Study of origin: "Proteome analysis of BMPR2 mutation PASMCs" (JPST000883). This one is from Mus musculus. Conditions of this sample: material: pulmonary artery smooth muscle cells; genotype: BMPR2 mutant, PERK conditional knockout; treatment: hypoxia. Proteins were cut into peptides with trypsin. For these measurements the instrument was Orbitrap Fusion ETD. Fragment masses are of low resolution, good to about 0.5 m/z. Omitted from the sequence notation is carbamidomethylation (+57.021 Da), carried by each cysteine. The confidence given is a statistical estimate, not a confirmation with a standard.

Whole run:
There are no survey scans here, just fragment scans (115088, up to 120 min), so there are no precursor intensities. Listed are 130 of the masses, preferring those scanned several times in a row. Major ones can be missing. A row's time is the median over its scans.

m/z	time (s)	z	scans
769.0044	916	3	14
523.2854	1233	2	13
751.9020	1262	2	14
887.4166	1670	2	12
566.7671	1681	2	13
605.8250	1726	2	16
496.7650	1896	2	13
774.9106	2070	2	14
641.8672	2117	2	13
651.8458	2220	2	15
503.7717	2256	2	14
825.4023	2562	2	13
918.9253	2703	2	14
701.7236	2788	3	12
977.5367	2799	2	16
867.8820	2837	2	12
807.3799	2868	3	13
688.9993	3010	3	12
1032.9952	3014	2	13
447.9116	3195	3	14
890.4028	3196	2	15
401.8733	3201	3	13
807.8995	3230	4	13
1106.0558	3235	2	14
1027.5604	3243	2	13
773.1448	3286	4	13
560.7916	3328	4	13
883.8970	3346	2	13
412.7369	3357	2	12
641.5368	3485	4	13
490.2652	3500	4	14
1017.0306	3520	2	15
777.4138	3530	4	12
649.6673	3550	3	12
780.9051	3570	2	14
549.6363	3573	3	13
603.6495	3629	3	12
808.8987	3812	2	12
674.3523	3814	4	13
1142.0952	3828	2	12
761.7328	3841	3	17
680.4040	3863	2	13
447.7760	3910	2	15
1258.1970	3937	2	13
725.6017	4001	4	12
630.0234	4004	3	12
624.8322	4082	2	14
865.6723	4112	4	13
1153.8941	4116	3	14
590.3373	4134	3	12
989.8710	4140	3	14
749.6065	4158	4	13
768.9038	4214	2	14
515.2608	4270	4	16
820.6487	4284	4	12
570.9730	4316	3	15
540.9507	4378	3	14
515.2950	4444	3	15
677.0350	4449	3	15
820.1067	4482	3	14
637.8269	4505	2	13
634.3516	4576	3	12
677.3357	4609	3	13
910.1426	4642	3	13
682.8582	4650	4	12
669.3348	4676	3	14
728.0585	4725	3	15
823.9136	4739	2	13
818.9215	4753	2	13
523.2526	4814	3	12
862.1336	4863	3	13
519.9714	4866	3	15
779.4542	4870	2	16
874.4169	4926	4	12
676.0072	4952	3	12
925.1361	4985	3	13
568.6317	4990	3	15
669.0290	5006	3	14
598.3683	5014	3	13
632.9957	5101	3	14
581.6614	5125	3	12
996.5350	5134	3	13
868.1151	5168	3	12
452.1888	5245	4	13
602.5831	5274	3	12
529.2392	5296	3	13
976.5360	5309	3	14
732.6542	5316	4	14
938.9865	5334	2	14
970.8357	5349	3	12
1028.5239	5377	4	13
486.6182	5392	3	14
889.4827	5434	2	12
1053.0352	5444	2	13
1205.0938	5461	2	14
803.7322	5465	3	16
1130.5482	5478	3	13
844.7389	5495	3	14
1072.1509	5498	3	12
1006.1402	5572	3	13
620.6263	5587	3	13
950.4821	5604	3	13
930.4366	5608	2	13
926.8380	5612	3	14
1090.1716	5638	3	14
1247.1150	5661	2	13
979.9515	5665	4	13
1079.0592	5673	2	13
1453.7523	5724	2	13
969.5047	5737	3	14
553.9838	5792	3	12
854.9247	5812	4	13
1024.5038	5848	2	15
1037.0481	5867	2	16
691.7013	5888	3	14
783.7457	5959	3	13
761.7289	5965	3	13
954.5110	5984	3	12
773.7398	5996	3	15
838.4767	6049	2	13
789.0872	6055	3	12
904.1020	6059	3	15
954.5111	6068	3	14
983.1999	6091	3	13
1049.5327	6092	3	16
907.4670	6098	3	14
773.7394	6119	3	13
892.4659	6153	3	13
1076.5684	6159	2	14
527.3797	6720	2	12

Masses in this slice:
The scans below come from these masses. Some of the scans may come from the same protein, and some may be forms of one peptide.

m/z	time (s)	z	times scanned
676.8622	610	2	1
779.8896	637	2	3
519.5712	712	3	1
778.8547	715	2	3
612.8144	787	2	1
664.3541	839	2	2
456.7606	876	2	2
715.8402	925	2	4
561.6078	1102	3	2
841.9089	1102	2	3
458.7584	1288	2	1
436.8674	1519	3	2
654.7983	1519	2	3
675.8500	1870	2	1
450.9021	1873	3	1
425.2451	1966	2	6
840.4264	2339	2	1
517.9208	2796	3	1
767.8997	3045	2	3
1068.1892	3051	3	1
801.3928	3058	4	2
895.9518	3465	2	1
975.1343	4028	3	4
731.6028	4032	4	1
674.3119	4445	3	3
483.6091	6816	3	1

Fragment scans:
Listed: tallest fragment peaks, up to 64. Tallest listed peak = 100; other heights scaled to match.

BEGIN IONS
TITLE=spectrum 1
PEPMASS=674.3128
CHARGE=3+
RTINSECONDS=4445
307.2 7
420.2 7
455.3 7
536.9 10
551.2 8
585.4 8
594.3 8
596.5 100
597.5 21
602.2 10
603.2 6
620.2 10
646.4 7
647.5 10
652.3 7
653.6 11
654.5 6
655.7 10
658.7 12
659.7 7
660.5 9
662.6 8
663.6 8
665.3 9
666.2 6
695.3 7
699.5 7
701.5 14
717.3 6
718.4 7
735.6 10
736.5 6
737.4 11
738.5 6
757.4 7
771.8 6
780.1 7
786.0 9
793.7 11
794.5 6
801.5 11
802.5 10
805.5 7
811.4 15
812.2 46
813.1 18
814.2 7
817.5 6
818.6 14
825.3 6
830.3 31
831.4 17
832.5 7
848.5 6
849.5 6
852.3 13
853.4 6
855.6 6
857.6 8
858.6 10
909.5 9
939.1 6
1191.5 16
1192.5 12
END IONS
Ions assigned: 307.2 = y2; 420.2 = y3; 551.2 = y4; 737.4 = y5; 852.3 = y6; 1191.5 = y9; 596.5 = y9²⁺; 701.5 = y11²⁺; 620.2 = b6; 717.3 = b7; 830.3 = b8; 585.4 = b11²⁺; 801.5 = b14²⁺; 602.2 = b6-H2O; 455.3 = b9-H2O²⁺; 738.5 = y5 M+1; 831.4 = b8 M+1; 853.4 = y6 M+1; 1192.5 = y9 M+1
Match: CTAEGTPLPEIDWMICK
Confidence: 99%
Protein: Platelet-derived growth factor receptor alpha (Pdgfra, P26618)

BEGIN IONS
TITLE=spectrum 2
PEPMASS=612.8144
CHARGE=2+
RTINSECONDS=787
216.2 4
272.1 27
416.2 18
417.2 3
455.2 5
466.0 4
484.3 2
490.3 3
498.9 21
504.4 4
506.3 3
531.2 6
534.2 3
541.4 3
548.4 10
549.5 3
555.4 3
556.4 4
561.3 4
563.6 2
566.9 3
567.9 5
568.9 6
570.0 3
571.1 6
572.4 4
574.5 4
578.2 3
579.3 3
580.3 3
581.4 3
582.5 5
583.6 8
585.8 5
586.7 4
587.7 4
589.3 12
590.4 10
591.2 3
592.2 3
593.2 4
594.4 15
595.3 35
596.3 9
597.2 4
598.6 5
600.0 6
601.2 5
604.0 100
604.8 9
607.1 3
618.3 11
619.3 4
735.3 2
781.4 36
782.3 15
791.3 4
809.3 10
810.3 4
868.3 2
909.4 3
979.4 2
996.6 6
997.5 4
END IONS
Ions assigned: 416.2 = y3; 531.2 = y4; 618.3 = y5; 781.4 = y6; 909.4 = y7; 455.2 = y7²⁺; 996.6 = y8; 498.9 = y8²⁺; 548.4 = y9²⁺; 809.3 = b7; 979.4 = y8-NH3; 589.3 = b5-H2O; 791.3 = b7-H2O; 579.3 = a5; 604.0 = p-H2O²⁺; 417.2 = y3 M+1; 619.3 = y5 M+1; 782.3 = y6 M+1; 810.3 = b7 M+1; 997.5 = y8 M+1
Match: EVSKYSDIQR
Confidence: 99%
Protein: Platelet-derived growth factor receptor alpha (Pdgfra, P26618)

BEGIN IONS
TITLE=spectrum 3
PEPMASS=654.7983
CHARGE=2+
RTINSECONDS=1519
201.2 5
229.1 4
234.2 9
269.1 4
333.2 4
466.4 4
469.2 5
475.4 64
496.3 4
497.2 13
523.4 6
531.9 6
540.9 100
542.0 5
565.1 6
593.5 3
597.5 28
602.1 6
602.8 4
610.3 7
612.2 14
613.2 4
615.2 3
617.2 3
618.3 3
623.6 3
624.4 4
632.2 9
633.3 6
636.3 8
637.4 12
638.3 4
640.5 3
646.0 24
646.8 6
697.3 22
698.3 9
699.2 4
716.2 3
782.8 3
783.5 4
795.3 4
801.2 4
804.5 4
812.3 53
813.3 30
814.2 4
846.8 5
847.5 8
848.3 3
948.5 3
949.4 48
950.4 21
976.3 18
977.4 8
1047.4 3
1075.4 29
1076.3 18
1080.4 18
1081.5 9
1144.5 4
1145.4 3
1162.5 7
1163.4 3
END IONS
Ions assigned: 234.2 = y2; 333.2 = y3; 496.3 = y4; 610.3 = y5; 697.3 = y6; 812.3 = y7; 949.4 = y8; 475.4 = y8²⁺; 1080.4 = y9; 540.9 = y9²⁺; 597.5 = y10²⁺; 229.1 = b2; 497.2 = b4; 612.2 = b5; 699.2 = b6; 976.3 = b8; 1075.4 = b9; 1162.5 = b10; 1144.5 = b10-H2O; 201.2 = a2; 469.2 = a4; 1047.4 = a9; 646.0 = p-H2O²⁺; 613.2 = b5 M+1; 698.3 = y6 M+1; 950.4 = y8 M+1; 977.4 = b8 M+1; 1076.3 = b9 M+1; 1081.5 = y9 M+1; 1163.4 = b10 M+1
Match: DIMHDSNYVSK
Confidence: 99%
Protein: Platelet-derived growth factor receptor alpha (Pdgfra, P26618)

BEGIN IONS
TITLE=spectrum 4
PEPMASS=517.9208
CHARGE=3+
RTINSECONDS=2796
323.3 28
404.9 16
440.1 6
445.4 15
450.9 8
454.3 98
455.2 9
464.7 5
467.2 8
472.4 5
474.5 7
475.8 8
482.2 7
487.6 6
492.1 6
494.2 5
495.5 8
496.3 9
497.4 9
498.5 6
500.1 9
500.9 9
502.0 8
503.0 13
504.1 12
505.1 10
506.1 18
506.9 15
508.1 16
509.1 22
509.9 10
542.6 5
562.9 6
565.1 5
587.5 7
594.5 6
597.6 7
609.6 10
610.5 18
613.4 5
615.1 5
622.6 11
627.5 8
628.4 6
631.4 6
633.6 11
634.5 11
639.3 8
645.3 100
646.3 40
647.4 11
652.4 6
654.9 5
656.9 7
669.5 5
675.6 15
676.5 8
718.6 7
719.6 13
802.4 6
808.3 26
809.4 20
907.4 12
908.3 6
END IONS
Ions assigned: 808.3 = b7; 404.9 = b7²⁺; 503.0 = b9²⁺; 323.3 = b6²⁺ or y5²⁺; 454.3 = y7²⁺ or b8²⁺; 645.3 = y5 or b6; 907.4 = y7 or b8
Match: QADTTQYVPMLER
Confidence: 90%
Protein: Platelet-derived growth factor receptor alpha (Pdgfra, P26618)

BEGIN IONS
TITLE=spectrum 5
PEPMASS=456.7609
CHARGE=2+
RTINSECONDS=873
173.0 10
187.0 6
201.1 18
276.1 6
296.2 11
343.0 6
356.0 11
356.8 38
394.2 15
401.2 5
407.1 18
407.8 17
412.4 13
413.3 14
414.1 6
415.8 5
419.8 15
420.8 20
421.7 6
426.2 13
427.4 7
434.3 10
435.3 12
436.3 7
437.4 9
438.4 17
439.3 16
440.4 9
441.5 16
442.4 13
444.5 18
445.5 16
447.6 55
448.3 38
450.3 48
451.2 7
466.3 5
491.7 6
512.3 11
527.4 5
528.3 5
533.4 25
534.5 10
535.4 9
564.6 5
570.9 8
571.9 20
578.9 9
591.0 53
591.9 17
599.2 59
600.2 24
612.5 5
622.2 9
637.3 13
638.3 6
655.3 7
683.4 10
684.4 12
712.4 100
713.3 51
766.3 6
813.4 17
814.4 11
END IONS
Ions assigned: 276.1 = y2; 413.3 = y3; 512.3 = y4; 599.2 = y5; 712.4 = y6; 356.8 = y6²⁺; 813.4 = y7; 201.1 = b2; 401.2 = b4; 637.3 = b6; 766.3 = b7; 296.2 = b3-H2O; 173.0 = a2; 447.6 = p-H2O²⁺; 600.2 = y5 M+1; 638.3 = b6 M+1; 713.3 = y6 M+1; 814.4 = y7 M+1
Match: VTISVHEK
Confidence: 99%
Protein: Platelet-derived growth factor receptor alpha (Pdgfra, P26618)

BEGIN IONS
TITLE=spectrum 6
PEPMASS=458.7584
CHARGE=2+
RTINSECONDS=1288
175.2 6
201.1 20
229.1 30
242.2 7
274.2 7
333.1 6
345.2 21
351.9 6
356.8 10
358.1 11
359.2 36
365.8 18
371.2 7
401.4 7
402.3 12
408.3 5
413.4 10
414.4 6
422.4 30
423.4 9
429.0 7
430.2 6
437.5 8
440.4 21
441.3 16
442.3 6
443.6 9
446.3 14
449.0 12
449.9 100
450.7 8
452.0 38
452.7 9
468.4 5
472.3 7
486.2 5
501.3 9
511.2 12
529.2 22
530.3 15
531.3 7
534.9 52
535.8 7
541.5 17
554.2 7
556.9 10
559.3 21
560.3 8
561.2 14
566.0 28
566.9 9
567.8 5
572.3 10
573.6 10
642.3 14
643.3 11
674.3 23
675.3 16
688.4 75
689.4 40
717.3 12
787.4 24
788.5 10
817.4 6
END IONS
Ions assigned: 175.2 = y1; 274.2 = y2; 345.2 = y3; 559.3 = y5; 688.4 = y6; 817.4 = y7; 229.1 = b2; 358.1 = b3; 572.3 = b5; 554.2 = b5-H2O; 201.1 = a2; 449.9 = p-H2O²⁺; 560.3 = y5 M+1; 689.4 = y6 M+1
Match: VEETIAVR
Confidence: 99%
Protein: Platelet-derived growth factor receptor alpha (Pdgfra, P26618)

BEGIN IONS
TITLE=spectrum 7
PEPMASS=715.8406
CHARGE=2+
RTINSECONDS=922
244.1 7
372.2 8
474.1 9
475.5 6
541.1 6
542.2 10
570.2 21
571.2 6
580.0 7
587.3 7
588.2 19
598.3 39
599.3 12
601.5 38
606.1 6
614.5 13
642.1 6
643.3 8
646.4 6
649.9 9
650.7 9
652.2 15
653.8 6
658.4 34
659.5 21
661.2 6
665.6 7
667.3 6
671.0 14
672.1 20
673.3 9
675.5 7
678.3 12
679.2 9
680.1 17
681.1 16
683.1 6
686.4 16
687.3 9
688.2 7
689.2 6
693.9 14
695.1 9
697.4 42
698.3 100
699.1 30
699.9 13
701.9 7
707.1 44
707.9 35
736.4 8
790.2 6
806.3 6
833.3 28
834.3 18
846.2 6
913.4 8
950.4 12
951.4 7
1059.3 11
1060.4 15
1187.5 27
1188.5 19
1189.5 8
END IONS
Ions assigned: 244.1 = y2; 372.2 = y3; 598.3 = y5; 950.4 = y8; 658.4 = y11²⁺; 833.3 = b7; 1059.3 = b9; 1187.5 = b10; 678.3 = b6-H2O; 913.4 = b8-NH3; 707.1 = p-H2O²⁺; 599.3 = y5 M+1; 834.3 = b7 M+1; 951.4 = y8 M+1; 1188.5 = b10 M+1
Match: DSFMSQHPEKPK
Confidence: 99%
Protein: Platelet-derived growth factor receptor alpha (Pdgfra, P26618)

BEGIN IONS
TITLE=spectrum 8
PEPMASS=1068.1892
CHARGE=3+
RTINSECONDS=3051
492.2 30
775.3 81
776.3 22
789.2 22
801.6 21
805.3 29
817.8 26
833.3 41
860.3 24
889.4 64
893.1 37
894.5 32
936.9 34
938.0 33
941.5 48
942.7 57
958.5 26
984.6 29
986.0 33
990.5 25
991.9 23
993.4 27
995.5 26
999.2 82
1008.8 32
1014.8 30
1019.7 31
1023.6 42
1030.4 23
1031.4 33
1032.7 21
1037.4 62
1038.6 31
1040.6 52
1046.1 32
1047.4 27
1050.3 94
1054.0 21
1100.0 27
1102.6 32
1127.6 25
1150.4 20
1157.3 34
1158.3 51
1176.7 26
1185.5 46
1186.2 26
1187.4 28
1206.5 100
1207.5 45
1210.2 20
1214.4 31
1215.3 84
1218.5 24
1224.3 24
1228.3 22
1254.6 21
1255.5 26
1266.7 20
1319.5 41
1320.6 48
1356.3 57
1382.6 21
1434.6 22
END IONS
Ions assigned: 492.2 = y4; 775.3 = y7; 889.4 = y8; 1206.5 = y11; 1319.5 = y12; 1434.6 = y13; 1008.8 = y18²⁺; 1185.5 = y21²⁺; 833.3 = b7; 1187.4 = b10; 942.7 = b16²⁺; 999.2 = b17²⁺; 1157.3 = b20²⁺; 1214.4 = b21²⁺; 1356.3 = b24²⁺; 1176.7 = y21-H2O²⁺; 805.3 = a7; 776.3 = y7 M+1; 1207.5 = y11 M+1
Match: DSFMSQHPEKPKKDLDIFGLNPADESTR
Confidence: 90%
Protein: Platelet-derived growth factor receptor alpha (Pdgfra, P26618)

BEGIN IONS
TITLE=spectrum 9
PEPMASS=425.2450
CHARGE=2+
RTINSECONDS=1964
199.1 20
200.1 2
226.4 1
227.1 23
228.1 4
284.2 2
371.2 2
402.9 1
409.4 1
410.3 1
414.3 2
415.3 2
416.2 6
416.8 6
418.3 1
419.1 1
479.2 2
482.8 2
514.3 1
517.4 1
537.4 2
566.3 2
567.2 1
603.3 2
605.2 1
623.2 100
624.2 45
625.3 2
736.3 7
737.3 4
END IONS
Ions assigned: 479.2 = y5; 566.3 = y6; 623.2 = y7; 736.3 = y8; 227.1 = b2; 371.2 = b4; 199.1 = a2; 416.2 = p-H2O²⁺; 624.2 = y7 M+1; 737.3 = y8 M+1
Match: ILGSGAFGK
Confidence: 99%
Protein: Platelet-derived growth factor receptor alpha (Pdgfra, P26618)

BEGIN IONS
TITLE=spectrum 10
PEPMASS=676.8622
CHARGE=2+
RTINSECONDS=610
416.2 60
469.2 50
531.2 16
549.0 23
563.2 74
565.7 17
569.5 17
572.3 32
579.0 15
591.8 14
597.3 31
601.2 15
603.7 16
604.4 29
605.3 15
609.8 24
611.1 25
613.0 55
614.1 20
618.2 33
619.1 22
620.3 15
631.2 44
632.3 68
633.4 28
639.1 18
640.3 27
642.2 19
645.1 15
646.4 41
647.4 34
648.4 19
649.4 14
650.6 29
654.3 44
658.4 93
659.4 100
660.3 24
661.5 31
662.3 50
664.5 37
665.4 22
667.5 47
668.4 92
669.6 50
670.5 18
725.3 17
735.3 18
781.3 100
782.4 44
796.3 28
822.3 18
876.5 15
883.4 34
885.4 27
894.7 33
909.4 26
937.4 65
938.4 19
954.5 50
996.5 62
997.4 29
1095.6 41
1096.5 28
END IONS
Against scan 2, this peptide measures about 128.10 Da heavier. The peaks in common include that scan's y3, y4, y5, y6, y7 and y8. Shifted by that mass: scan 2's b7 to 937.4 (b8 here).
Ions assigned: 416.2 = y3; 531.2 = y4; 618.2 = y5; 781.3 = y6; 909.4 = y7; 996.5 = y8; 1095.6 = y9; 613.0 = y10²⁺; 572.3 = b5; 735.3 = b6; 822.3 = b7; 937.4 = b8; 601.2 = y5-NH3; 667.5 = p-H2O²⁺; 782.4 = y6 M+1; 938.4 = b8 M+1; 997.4 = y8 M+1; 1096.5 = y9 M+1
Match: KEVSKYSDIQR
Confidence: 99%
Protein: Platelet-derived growth factor receptor alpha (Pdgfra, P26618)

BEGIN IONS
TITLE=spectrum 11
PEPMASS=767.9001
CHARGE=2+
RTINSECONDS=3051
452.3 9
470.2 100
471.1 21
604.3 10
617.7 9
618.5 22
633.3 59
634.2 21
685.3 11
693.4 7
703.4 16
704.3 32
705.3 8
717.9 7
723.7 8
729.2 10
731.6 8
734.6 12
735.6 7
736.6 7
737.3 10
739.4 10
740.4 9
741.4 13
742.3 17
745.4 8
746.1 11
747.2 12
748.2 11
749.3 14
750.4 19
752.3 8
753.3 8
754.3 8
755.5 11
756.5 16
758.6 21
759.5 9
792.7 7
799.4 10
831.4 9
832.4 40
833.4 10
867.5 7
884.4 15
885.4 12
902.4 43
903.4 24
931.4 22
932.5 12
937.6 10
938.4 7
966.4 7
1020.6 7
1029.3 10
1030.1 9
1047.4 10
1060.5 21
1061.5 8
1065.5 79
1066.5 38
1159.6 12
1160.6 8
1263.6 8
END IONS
Ions assigned: 470.2 = y4; 633.3 = y5; 704.3 = y6; 832.4 = y7; 931.4 = y8; 1060.5 = y9; 1159.6 = y10; 604.3 = b5; 831.4 = b7; 902.4 = b8; 1065.5 = b9; 1263.6 = b11; 452.3 = y4-H2O; 685.3 = b6-H2O; 884.4 = b8-H2O; 1047.4 = b9-H2O; 703.4 = b6 or y12²⁺; 471.1 = y4 M+1; 634.2 = y5 M+1; 705.3 = y6 M+1; 833.4 = y7 M+1; 903.4 = b8 M+1; 932.5 = y8 M+1; 1061.5 = y9 M+1; 1066.5 = b9 M+1; 1160.6 = y10 M+1
Match: EFVVEVQAYPTPR
Confidence: 99%
Protein: Platelet-derived growth factor receptor alpha (Pdgfra, P26618)

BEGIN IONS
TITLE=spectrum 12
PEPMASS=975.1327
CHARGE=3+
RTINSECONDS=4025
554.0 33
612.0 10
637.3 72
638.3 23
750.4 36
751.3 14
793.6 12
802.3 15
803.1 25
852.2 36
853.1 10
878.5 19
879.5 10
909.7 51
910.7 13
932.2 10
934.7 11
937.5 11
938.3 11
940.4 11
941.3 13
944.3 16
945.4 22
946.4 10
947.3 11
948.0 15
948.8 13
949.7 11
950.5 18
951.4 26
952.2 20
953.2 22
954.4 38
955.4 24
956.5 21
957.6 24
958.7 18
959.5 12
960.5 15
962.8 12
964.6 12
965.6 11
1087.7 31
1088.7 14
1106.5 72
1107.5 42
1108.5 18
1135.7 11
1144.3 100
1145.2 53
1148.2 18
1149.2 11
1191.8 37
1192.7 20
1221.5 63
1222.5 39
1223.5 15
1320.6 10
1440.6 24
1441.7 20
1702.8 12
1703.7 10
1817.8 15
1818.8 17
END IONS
Ions assigned: 637.3 = y5; 750.4 = y6; 878.5 = y7; 1106.5 = y9; 554.0 = y9²⁺; 1221.5 = y10; 1320.6 = y11; 945.4 = y15²⁺; 1148.2 = y19²⁺; 1191.8 = y20²⁺; 1440.6 = b13; 802.3 = b14²⁺; 1702.8 = b15; 852.2 = b15²⁺; 1817.8 = b16; 909.7 = b16²⁺; 1087.7 = b19²⁺; 1144.3 = b20²⁺; 793.6 = b14-H2O²⁺; 638.3 = y5 M+1; 751.3 = y6 M+1; 879.5 = y7 M+1; 1107.5 = y9 M+1; 1222.5 = y10 M+1; 1441.7 = b13 M+1; 1703.7 = b15 M+1; 1818.8 = b16 M+1
Match: VIESISPDGHEYIYVDPMQLPYDSR
Confidence: 99%
Protein: Platelet-derived growth factor receptor alpha (Pdgfra, P26618)

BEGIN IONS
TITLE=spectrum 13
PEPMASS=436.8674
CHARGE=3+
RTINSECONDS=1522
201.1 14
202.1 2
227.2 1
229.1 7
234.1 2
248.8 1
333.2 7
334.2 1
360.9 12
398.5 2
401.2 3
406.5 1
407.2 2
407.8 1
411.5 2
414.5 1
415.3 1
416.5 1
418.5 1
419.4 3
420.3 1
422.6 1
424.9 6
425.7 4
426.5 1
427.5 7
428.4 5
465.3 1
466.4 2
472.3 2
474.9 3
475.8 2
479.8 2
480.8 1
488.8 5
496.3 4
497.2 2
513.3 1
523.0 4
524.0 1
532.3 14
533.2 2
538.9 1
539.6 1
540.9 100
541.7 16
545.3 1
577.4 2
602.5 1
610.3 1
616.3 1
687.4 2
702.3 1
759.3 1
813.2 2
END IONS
Same neutral mass as scan 3, at another charge and at about the same time. The peaks in common include scan 3's b2, y3, y4 and y9²⁺.
Ions assigned: 333.2 = y3; 496.3 = y4; 540.9 = y9²⁺; 360.9 = y9³⁺; 229.1 = b2; 488.8 = b8²⁺; 479.8 = b8-H2O²⁺; 201.1 = a2
Match: DIMHDSNYVSK
Confidence: 99%
Protein: Platelet-derived growth factor receptor alpha (Pdgfra, P26618)

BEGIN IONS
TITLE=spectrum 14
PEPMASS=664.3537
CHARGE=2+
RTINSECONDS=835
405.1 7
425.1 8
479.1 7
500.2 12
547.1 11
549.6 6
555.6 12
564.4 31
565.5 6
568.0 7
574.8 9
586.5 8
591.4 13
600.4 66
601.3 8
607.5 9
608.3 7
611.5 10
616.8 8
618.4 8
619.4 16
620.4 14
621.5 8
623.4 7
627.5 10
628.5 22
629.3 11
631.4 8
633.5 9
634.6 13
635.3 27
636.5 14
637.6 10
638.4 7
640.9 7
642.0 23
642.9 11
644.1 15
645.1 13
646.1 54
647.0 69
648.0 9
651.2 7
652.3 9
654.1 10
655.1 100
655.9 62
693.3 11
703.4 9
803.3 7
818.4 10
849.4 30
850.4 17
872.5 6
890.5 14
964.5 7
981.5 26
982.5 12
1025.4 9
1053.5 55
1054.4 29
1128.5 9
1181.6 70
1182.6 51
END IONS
Ions assigned: 693.3 = y6; 849.4 = y7; 964.5 = y8; 564.4 = y9²⁺; 479.1 = b4; 635.3 = b5; 803.3 = b7; 890.5 = b8; 1053.5 = b9; 1181.6 = b10; 591.4 = b10²⁺; 618.4 = b5-NH3; 872.5 = b8-H2O; 655.1 = p-H2O²⁺; 636.5 = b5 M+1; 850.4 = y7 M+1; 1054.4 = b9 M+1; 1182.6 = b10 M+1
Match: SLYDRPASYKK
Confidence: 99%
Protein: Platelet-derived growth factor receptor alpha (Pdgfra, P26618)

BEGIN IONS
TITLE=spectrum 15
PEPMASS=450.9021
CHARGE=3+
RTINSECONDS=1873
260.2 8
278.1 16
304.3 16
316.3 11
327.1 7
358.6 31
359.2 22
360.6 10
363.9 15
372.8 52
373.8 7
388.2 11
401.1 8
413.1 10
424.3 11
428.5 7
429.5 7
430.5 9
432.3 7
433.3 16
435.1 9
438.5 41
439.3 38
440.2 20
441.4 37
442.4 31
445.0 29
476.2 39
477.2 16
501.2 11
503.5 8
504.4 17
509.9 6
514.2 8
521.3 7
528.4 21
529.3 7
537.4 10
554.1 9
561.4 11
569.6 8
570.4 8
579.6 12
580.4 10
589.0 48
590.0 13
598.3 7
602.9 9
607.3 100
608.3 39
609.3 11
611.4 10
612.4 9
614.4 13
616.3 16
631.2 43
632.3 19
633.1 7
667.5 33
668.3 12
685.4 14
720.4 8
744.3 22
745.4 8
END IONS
Ions assigned: 260.2 = y2; 476.2 = y4; 607.3 = y5; 720.4 = y6; 589.0 = y10²⁺; 631.2 = b6; 316.3 = b6²⁺; 744.3 = b7; 372.8 = b7²⁺; 438.5 = b8²⁺; 602.9 = b11²⁺; 477.2 = y4 M+1; 608.3 = y5 M+1; 745.4 = b7 M+1
Match: SSEKQALMSELK
Confidence: 99%
Protein: Platelet-derived growth factor receptor alpha (Pdgfra, P26618) (or a close relative)

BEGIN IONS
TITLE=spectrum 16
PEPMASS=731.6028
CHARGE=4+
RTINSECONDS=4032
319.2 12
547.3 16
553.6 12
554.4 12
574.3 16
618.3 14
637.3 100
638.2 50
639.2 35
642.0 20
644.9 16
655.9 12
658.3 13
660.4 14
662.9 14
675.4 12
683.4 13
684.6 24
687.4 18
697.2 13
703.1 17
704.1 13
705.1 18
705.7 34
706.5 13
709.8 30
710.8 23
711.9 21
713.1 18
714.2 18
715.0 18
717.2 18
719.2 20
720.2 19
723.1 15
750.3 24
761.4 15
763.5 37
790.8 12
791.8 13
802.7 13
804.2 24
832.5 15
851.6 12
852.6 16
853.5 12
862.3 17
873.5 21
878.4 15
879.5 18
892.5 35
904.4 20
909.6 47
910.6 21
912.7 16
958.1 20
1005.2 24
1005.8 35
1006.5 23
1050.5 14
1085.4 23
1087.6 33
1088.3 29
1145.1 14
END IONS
The same neutral mass as scan 12, in a different charge state and at about the same time. Shared peaks include scan 12's b14²⁺, b16²⁺, b19²⁺, y5, y6 and y7.
Ions assigned: 637.3 = y5; 750.3 = y6; 878.4 = y7; 802.7 = b14²⁺; 909.6 = b16²⁺; 958.1 = b17²⁺; 1087.6 = b19²⁺; 638.2 = y5 M+1
Match: VIESISPDGHEYIYVDPMQLPYDSR
Confidence: 90%
Protein: Platelet-derived growth factor receptor alpha (Pdgfra, P26618)

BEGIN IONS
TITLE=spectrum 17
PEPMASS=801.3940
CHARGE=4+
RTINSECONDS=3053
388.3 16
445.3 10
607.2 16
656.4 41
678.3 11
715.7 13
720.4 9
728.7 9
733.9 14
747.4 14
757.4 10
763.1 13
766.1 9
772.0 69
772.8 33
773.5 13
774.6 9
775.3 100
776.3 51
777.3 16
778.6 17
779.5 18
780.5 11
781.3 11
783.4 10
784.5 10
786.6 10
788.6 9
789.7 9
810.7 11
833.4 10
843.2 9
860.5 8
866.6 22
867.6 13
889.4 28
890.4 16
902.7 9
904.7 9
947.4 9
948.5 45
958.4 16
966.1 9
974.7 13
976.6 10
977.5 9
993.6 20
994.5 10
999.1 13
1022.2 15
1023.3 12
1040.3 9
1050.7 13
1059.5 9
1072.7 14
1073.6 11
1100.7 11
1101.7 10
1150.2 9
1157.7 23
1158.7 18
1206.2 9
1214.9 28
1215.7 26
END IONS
The same neutral mass as scan 8, in a different charge state and at about the same time. The peaks in common include scan 8's b7, b17²⁺, b20²⁺, b21²⁺, y7 and y8.
Ions assigned: 607.2 = y5; 678.3 = y6; 775.3 = y7; 388.3 = y7²⁺; 889.4 = y8; 833.4 = b7; 999.1 = b17²⁺; 1157.7 = b20²⁺; 772.0 = b20³⁺; 1214.9 = b21²⁺; 1059.5 = y10 or b9; 1072.7 = y19²⁺ or b18²⁺; 776.3 = y7 M+1; 890.4 = y8 M+1
Match: DSFMSQHPEKPKKDLDIFGLNPADESTR
Confidence: 90%
Protein: Platelet-derived growth factor receptor alpha (Pdgfra, P26618)

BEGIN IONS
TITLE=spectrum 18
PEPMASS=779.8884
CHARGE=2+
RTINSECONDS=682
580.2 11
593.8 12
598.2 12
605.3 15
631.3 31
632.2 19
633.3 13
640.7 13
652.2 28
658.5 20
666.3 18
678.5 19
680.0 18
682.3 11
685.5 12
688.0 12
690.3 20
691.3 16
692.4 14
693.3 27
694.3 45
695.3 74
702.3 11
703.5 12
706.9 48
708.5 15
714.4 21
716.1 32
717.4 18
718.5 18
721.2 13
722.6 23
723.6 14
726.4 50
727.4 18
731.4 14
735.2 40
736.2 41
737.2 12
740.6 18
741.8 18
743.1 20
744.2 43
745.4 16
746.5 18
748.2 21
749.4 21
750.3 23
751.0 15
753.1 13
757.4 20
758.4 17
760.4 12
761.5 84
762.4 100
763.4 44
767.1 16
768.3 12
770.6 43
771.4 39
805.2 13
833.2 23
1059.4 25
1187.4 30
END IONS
Compared with scan 7, this peptide measures about 128.10 Da heavier. Shared peaks include that scan's b7, b9 and b10. Moved by the same mass: that scan's y5 to 726.4 (y6 here).
Ions assigned: 726.4 = y6; 833.2 = b7; 1059.4 = b9; 1187.4 = b10; 706.9 = b12²⁺; 770.6 = p-H2O²⁺; 727.4 = y6 M+1
Match: DSFMSQHPEKPKK
Confidence: 99%
Protein: Platelet-derived growth factor receptor alpha (Pdgfra, P26618)

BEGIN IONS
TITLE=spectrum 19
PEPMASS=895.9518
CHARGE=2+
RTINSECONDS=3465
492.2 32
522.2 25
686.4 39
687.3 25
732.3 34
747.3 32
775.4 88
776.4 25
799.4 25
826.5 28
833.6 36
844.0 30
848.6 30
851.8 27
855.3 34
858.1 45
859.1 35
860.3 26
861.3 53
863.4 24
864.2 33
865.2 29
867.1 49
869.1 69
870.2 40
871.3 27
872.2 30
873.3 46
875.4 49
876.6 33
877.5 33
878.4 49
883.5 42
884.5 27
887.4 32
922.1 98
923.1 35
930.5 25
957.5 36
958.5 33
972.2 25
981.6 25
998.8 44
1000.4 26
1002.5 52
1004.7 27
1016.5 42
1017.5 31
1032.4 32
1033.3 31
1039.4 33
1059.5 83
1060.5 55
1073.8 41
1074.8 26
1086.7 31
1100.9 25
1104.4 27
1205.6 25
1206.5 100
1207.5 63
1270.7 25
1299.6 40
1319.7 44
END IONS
Relative to scan 8, this peptide measures about 1411.66 Da lighter. Shared peaks include scan 8's y4, y7, y11 and y12.
Ions assigned: 492.2 = y4; 775.4 = y7; 1002.5 = y9; 1059.5 = y10; 1206.5 = y11; 1319.7 = y12; 732.3 = b6; 1016.5 = b9; 1299.6 = b12; 776.4 = y7 M+1; 1017.5 = b9 M+1; 1060.5 = y10 M+1; 1207.5 = y11 M+1
Match: KDLDIFGLNPADESTR
Confidence: 90%
Protein: Platelet-derived growth factor receptor alpha (Pdgfra, P26618)

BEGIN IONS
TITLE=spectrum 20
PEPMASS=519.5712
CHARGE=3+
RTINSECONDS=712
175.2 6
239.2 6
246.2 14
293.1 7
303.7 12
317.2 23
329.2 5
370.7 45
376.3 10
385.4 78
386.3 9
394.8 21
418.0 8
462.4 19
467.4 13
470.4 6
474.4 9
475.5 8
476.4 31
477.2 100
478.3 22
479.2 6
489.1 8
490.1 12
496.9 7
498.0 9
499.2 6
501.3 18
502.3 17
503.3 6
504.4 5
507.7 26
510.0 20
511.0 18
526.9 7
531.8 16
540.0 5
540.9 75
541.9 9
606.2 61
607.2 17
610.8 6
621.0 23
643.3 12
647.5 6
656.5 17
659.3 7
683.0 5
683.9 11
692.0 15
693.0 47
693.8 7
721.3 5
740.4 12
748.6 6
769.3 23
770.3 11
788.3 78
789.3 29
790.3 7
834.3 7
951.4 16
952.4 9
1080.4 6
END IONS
Ions assigned: 175.2 = y1; 246.2 = y2; 317.2 = y3; 477.2 = y4; 239.2 = y4²⁺; 606.2 = y5; 303.7 = y5²⁺; 769.3 = y6; 385.4 = y6²⁺; 643.3 = y11²⁺; 693.0 = y12²⁺; 462.4 = y12³⁺; 659.3 = b7; 788.3 = b8; 394.8 = b8²⁺; 951.4 = b9; 476.4 = b9²⁺; 1080.4 = b10; 540.9 = b10²⁺; 621.0 = b11²⁺; 656.5 = b12²⁺; 692.0 = b13²⁺; 683.9 = y12-H2O²⁺; 467.4 = b9-H2O²⁺; 531.8 = b10-H2O²⁺; 683.0 = b13-H2O²⁺; 607.2 = y5 M+1; 770.3 = y6 M+1; 789.3 = b8 M+1; 952.4 = b9 M+1
Match: ATVKDSGEYECAAR
Confidence: 99%
Protein: Platelet-derived growth factor receptor alpha (Pdgfra, P26618)

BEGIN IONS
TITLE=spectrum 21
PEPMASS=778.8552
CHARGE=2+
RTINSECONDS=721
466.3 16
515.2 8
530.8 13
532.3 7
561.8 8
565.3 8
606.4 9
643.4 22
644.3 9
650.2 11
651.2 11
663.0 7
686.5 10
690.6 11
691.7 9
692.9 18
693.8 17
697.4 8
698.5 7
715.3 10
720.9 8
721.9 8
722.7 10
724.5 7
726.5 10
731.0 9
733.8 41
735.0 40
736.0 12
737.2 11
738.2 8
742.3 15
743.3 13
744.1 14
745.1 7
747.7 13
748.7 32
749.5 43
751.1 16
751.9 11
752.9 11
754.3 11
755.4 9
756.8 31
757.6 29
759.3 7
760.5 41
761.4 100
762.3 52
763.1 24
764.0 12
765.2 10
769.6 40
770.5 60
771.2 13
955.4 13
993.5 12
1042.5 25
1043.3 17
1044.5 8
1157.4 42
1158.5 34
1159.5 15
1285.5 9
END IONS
The same neutral mass as scan 20, at another charge and at about the same time. Shared peaks include that scan's y5, y11²⁺ and y12²⁺.
Ions assigned: 606.4 = y5; 955.4 = y8; 1042.5 = y9; 1157.4 = y10; 1285.5 = y11; 643.4 = y11²⁺; 692.9 = y12²⁺; 515.2 = b5; 1043.3 = y9 M+1; 1158.5 = y10 M+1
Match: ATVKDSGEYECAAR
Confidence: 99%
Protein: Platelet-derived growth factor receptor alpha (Pdgfra, P26618)

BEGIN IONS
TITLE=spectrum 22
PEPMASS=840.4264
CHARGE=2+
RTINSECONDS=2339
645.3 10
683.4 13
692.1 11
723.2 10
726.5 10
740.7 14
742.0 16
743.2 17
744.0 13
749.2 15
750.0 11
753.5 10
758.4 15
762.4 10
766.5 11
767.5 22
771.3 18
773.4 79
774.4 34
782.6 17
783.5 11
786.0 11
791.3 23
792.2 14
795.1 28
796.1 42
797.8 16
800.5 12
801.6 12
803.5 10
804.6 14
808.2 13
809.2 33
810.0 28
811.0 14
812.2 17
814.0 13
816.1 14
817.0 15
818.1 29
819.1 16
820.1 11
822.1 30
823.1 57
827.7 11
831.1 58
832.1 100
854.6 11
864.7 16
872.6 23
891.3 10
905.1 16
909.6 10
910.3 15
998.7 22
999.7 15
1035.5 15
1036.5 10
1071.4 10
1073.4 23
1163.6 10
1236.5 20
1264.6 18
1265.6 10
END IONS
Ions assigned: 773.4 = y6; 872.6 = y7; 1035.5 = y8; 1163.6 = y9; 1264.6 = y10; 645.3 = b6; 791.3 = b7-NH3; 831.1 = p-H2O²⁺; 774.4 = y6 M+1; 792.2 = b7-NH3 M+1; 1036.5 = y8 M+1; 1265.6 = y10 M+1
Match: QADTTQYVPMLERK
Confidence: 99%
Protein: Platelet-derived growth factor receptor alpha (Pdgfra, P26618)

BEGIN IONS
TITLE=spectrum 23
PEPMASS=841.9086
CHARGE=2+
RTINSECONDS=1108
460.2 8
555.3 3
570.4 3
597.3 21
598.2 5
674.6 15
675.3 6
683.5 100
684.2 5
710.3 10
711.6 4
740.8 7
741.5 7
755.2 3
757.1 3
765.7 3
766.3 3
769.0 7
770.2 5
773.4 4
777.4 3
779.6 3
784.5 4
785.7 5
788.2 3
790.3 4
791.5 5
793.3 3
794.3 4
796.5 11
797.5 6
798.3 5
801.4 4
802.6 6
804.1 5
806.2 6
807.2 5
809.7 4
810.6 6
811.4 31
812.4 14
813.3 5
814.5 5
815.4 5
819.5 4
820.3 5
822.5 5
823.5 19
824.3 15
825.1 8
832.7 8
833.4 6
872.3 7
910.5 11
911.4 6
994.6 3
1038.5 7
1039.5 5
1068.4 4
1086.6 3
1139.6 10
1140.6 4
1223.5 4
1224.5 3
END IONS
Ions assigned: 460.2 = y4; 597.3 = y5; 710.3 = y6; 811.4 = y7; 910.5 = y8; 1038.5 = y9; 1139.6 = y10; 683.5 = y12²⁺; 773.4 = b7; 1086.6 = b10; 1223.5 = b11; 674.6 = y12-H2O²⁺; 1068.4 = b10-H2O; 832.7 = p-H2O²⁺; 598.2 = y5 M+1; 812.4 = y7 M+1; 911.4 = y8 M+1; 1039.5 = y9 M+1; 1140.6 = y10 M+1; 1224.5 = b11 M+1
Match: TTDPETQVTLHNNGR
Confidence: 99%
Protein: Platelet-derived growth factor receptor alpha (Pdgfra, P26618)

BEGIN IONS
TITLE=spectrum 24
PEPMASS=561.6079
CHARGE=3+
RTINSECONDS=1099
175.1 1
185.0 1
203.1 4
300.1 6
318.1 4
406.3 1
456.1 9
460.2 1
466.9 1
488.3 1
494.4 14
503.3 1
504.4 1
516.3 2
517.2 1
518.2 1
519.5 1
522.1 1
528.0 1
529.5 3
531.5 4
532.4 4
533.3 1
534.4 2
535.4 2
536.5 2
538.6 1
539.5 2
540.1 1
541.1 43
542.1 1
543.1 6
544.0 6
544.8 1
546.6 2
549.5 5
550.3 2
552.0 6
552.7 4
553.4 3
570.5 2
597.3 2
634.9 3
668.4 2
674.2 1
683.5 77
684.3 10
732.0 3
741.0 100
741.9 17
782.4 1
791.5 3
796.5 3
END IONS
Ions assigned: 634.9 = y11²⁺; 683.5 = y12²⁺; 741.0 = y13²⁺; 494.4 = y13³⁺; 791.5 = y14²⁺; 203.1 = b2; 318.1 = b3; 732.0 = y13-H2O²⁺; 300.1 = b3-H2O; 456.1 = y8²⁺ or y12³⁺
Match: TTDPETQVTLHNNGR
Confidence: 99%
Protein: Platelet-derived growth factor receptor alpha (Pdgfra, P26618)

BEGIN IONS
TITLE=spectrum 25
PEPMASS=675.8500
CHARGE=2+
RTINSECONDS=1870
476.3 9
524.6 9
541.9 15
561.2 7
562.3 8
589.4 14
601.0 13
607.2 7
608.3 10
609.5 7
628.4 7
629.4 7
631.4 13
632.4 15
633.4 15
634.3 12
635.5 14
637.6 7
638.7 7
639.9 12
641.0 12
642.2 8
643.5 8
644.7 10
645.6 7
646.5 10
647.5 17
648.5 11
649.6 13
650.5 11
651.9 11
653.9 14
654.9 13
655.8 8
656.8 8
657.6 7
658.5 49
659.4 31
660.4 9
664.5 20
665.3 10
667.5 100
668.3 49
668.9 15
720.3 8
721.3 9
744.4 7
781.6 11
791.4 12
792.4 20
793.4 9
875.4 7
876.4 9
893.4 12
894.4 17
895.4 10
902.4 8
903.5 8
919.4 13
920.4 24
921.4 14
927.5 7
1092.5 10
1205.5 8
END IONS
The same neutral mass as scan 15, in a different charge state and at about the same time. Shared peaks include that scan's b6, b7, y4, y5 and y6.
Ions assigned: 476.3 = y4; 607.2 = y5; 720.3 = y6; 791.4 = y7; 919.4 = y8; 524.6 = y9²⁺; 632.4 = y11²⁺; 631.4 = b6; 744.4 = b7; 875.4 = b8; 902.4 = y8-NH3
Match: SSEKQALMSELK
Confidence: 99%
Protein: Platelet-derived growth factor receptor alpha (Pdgfra, P26618) (or a close relative)

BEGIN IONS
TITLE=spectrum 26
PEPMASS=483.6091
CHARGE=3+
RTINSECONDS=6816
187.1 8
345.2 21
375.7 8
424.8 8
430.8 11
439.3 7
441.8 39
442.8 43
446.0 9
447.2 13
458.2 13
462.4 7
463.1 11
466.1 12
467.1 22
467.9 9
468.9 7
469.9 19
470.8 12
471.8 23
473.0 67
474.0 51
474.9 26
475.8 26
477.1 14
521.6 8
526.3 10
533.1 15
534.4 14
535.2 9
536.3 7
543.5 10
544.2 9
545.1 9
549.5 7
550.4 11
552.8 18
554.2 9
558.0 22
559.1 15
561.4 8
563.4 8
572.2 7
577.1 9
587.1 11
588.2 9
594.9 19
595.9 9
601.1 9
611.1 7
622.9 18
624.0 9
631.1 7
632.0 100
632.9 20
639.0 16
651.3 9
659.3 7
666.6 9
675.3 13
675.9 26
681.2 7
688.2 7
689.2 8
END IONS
Ions assigned: 345.2 = y3; 458.2 = y4; 688.2 = y6; 675.3 = y12²⁺; 533.1 = b5; 552.8 = b10²⁺; 632.0 = y11²⁺ or b6
Match: VSFAKVEETIAVR
Confidence: 99%
Protein: Platelet-derived growth factor receptor alpha (Pdgfra, P26618)

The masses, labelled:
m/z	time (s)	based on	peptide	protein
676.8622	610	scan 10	KEVSKYSDIQR	Pdgfra
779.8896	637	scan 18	DSFMSQHPEKPKK	Pdgfra
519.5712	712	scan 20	ATVKDSGEYECAAR	Pdgfra
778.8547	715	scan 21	ATVKDSGEYECAAR	Pdgfra
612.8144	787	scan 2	EVSKYSDIQR	Pdgfra
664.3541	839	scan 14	SLYDRPASYKK	Pdgfra
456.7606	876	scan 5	VTISVHEK	Pdgfra
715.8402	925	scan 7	DSFMSQHPEKPK	Pdgfra
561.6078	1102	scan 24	TTDPETQVTLHNNGR	Pdgfra
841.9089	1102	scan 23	TTDPETQVTLHNNGR	Pdgfra
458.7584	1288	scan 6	VEETIAVR	Pdgfra
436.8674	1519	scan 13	DIMHDSNYVSK	Pdgfra
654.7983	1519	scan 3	DIMHDSNYVSK	Pdgfra
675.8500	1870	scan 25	SSEKQALMSELK	Pdgfra (or a close relative)
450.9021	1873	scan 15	SSEKQALMSELK	Pdgfra (or a close relative)
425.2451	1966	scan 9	ILGSGAFGK	Pdgfra
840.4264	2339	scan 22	QADTTQYVPMLERK	Pdgfra
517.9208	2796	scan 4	QADTTQYVPMLER	Pdgfra
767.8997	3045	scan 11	EFVVEVQAYPTPR	Pdgfra
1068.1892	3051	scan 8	DSFMSQHPEKPKKDLDIFGLNPADESTR	Pdgfra
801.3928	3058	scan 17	DSFMSQHPEKPKKDLDIFGLNPADESTR	Pdgfra
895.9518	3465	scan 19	KDLDIFGLNPADESTR	Pdgfra
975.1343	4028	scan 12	VIESISPDGHEYIYVDPMQLPYDSR	Pdgfra
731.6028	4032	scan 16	VIESISPDGHEYIYVDPMQLPYDSR	Pdgfra
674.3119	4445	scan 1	CTAEGTPLPEIDWMICK	Pdgfra
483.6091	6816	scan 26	VSFAKVEETIAVR	Pdgfra

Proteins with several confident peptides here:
- Scans 1, 2, 3, 4, 5, 6, 7, 8, 9, 10, 11, 12, 13, 14, 15, 16, 17, 18, 19, 20, 21, 22, 23, 24, 25 and 26: 20 peptides of Platelet-derived growth factor receptor alpha (Pdgfra, P26618). These scans cover residues 152-166, 280-293, 305-312, 334-346, 435-451, 488-500, 561-585, 598-606, 635-646, 691-718, 736-770 and 842-852 of its 1089 residues. 1 of the peptides could also come from a close relative.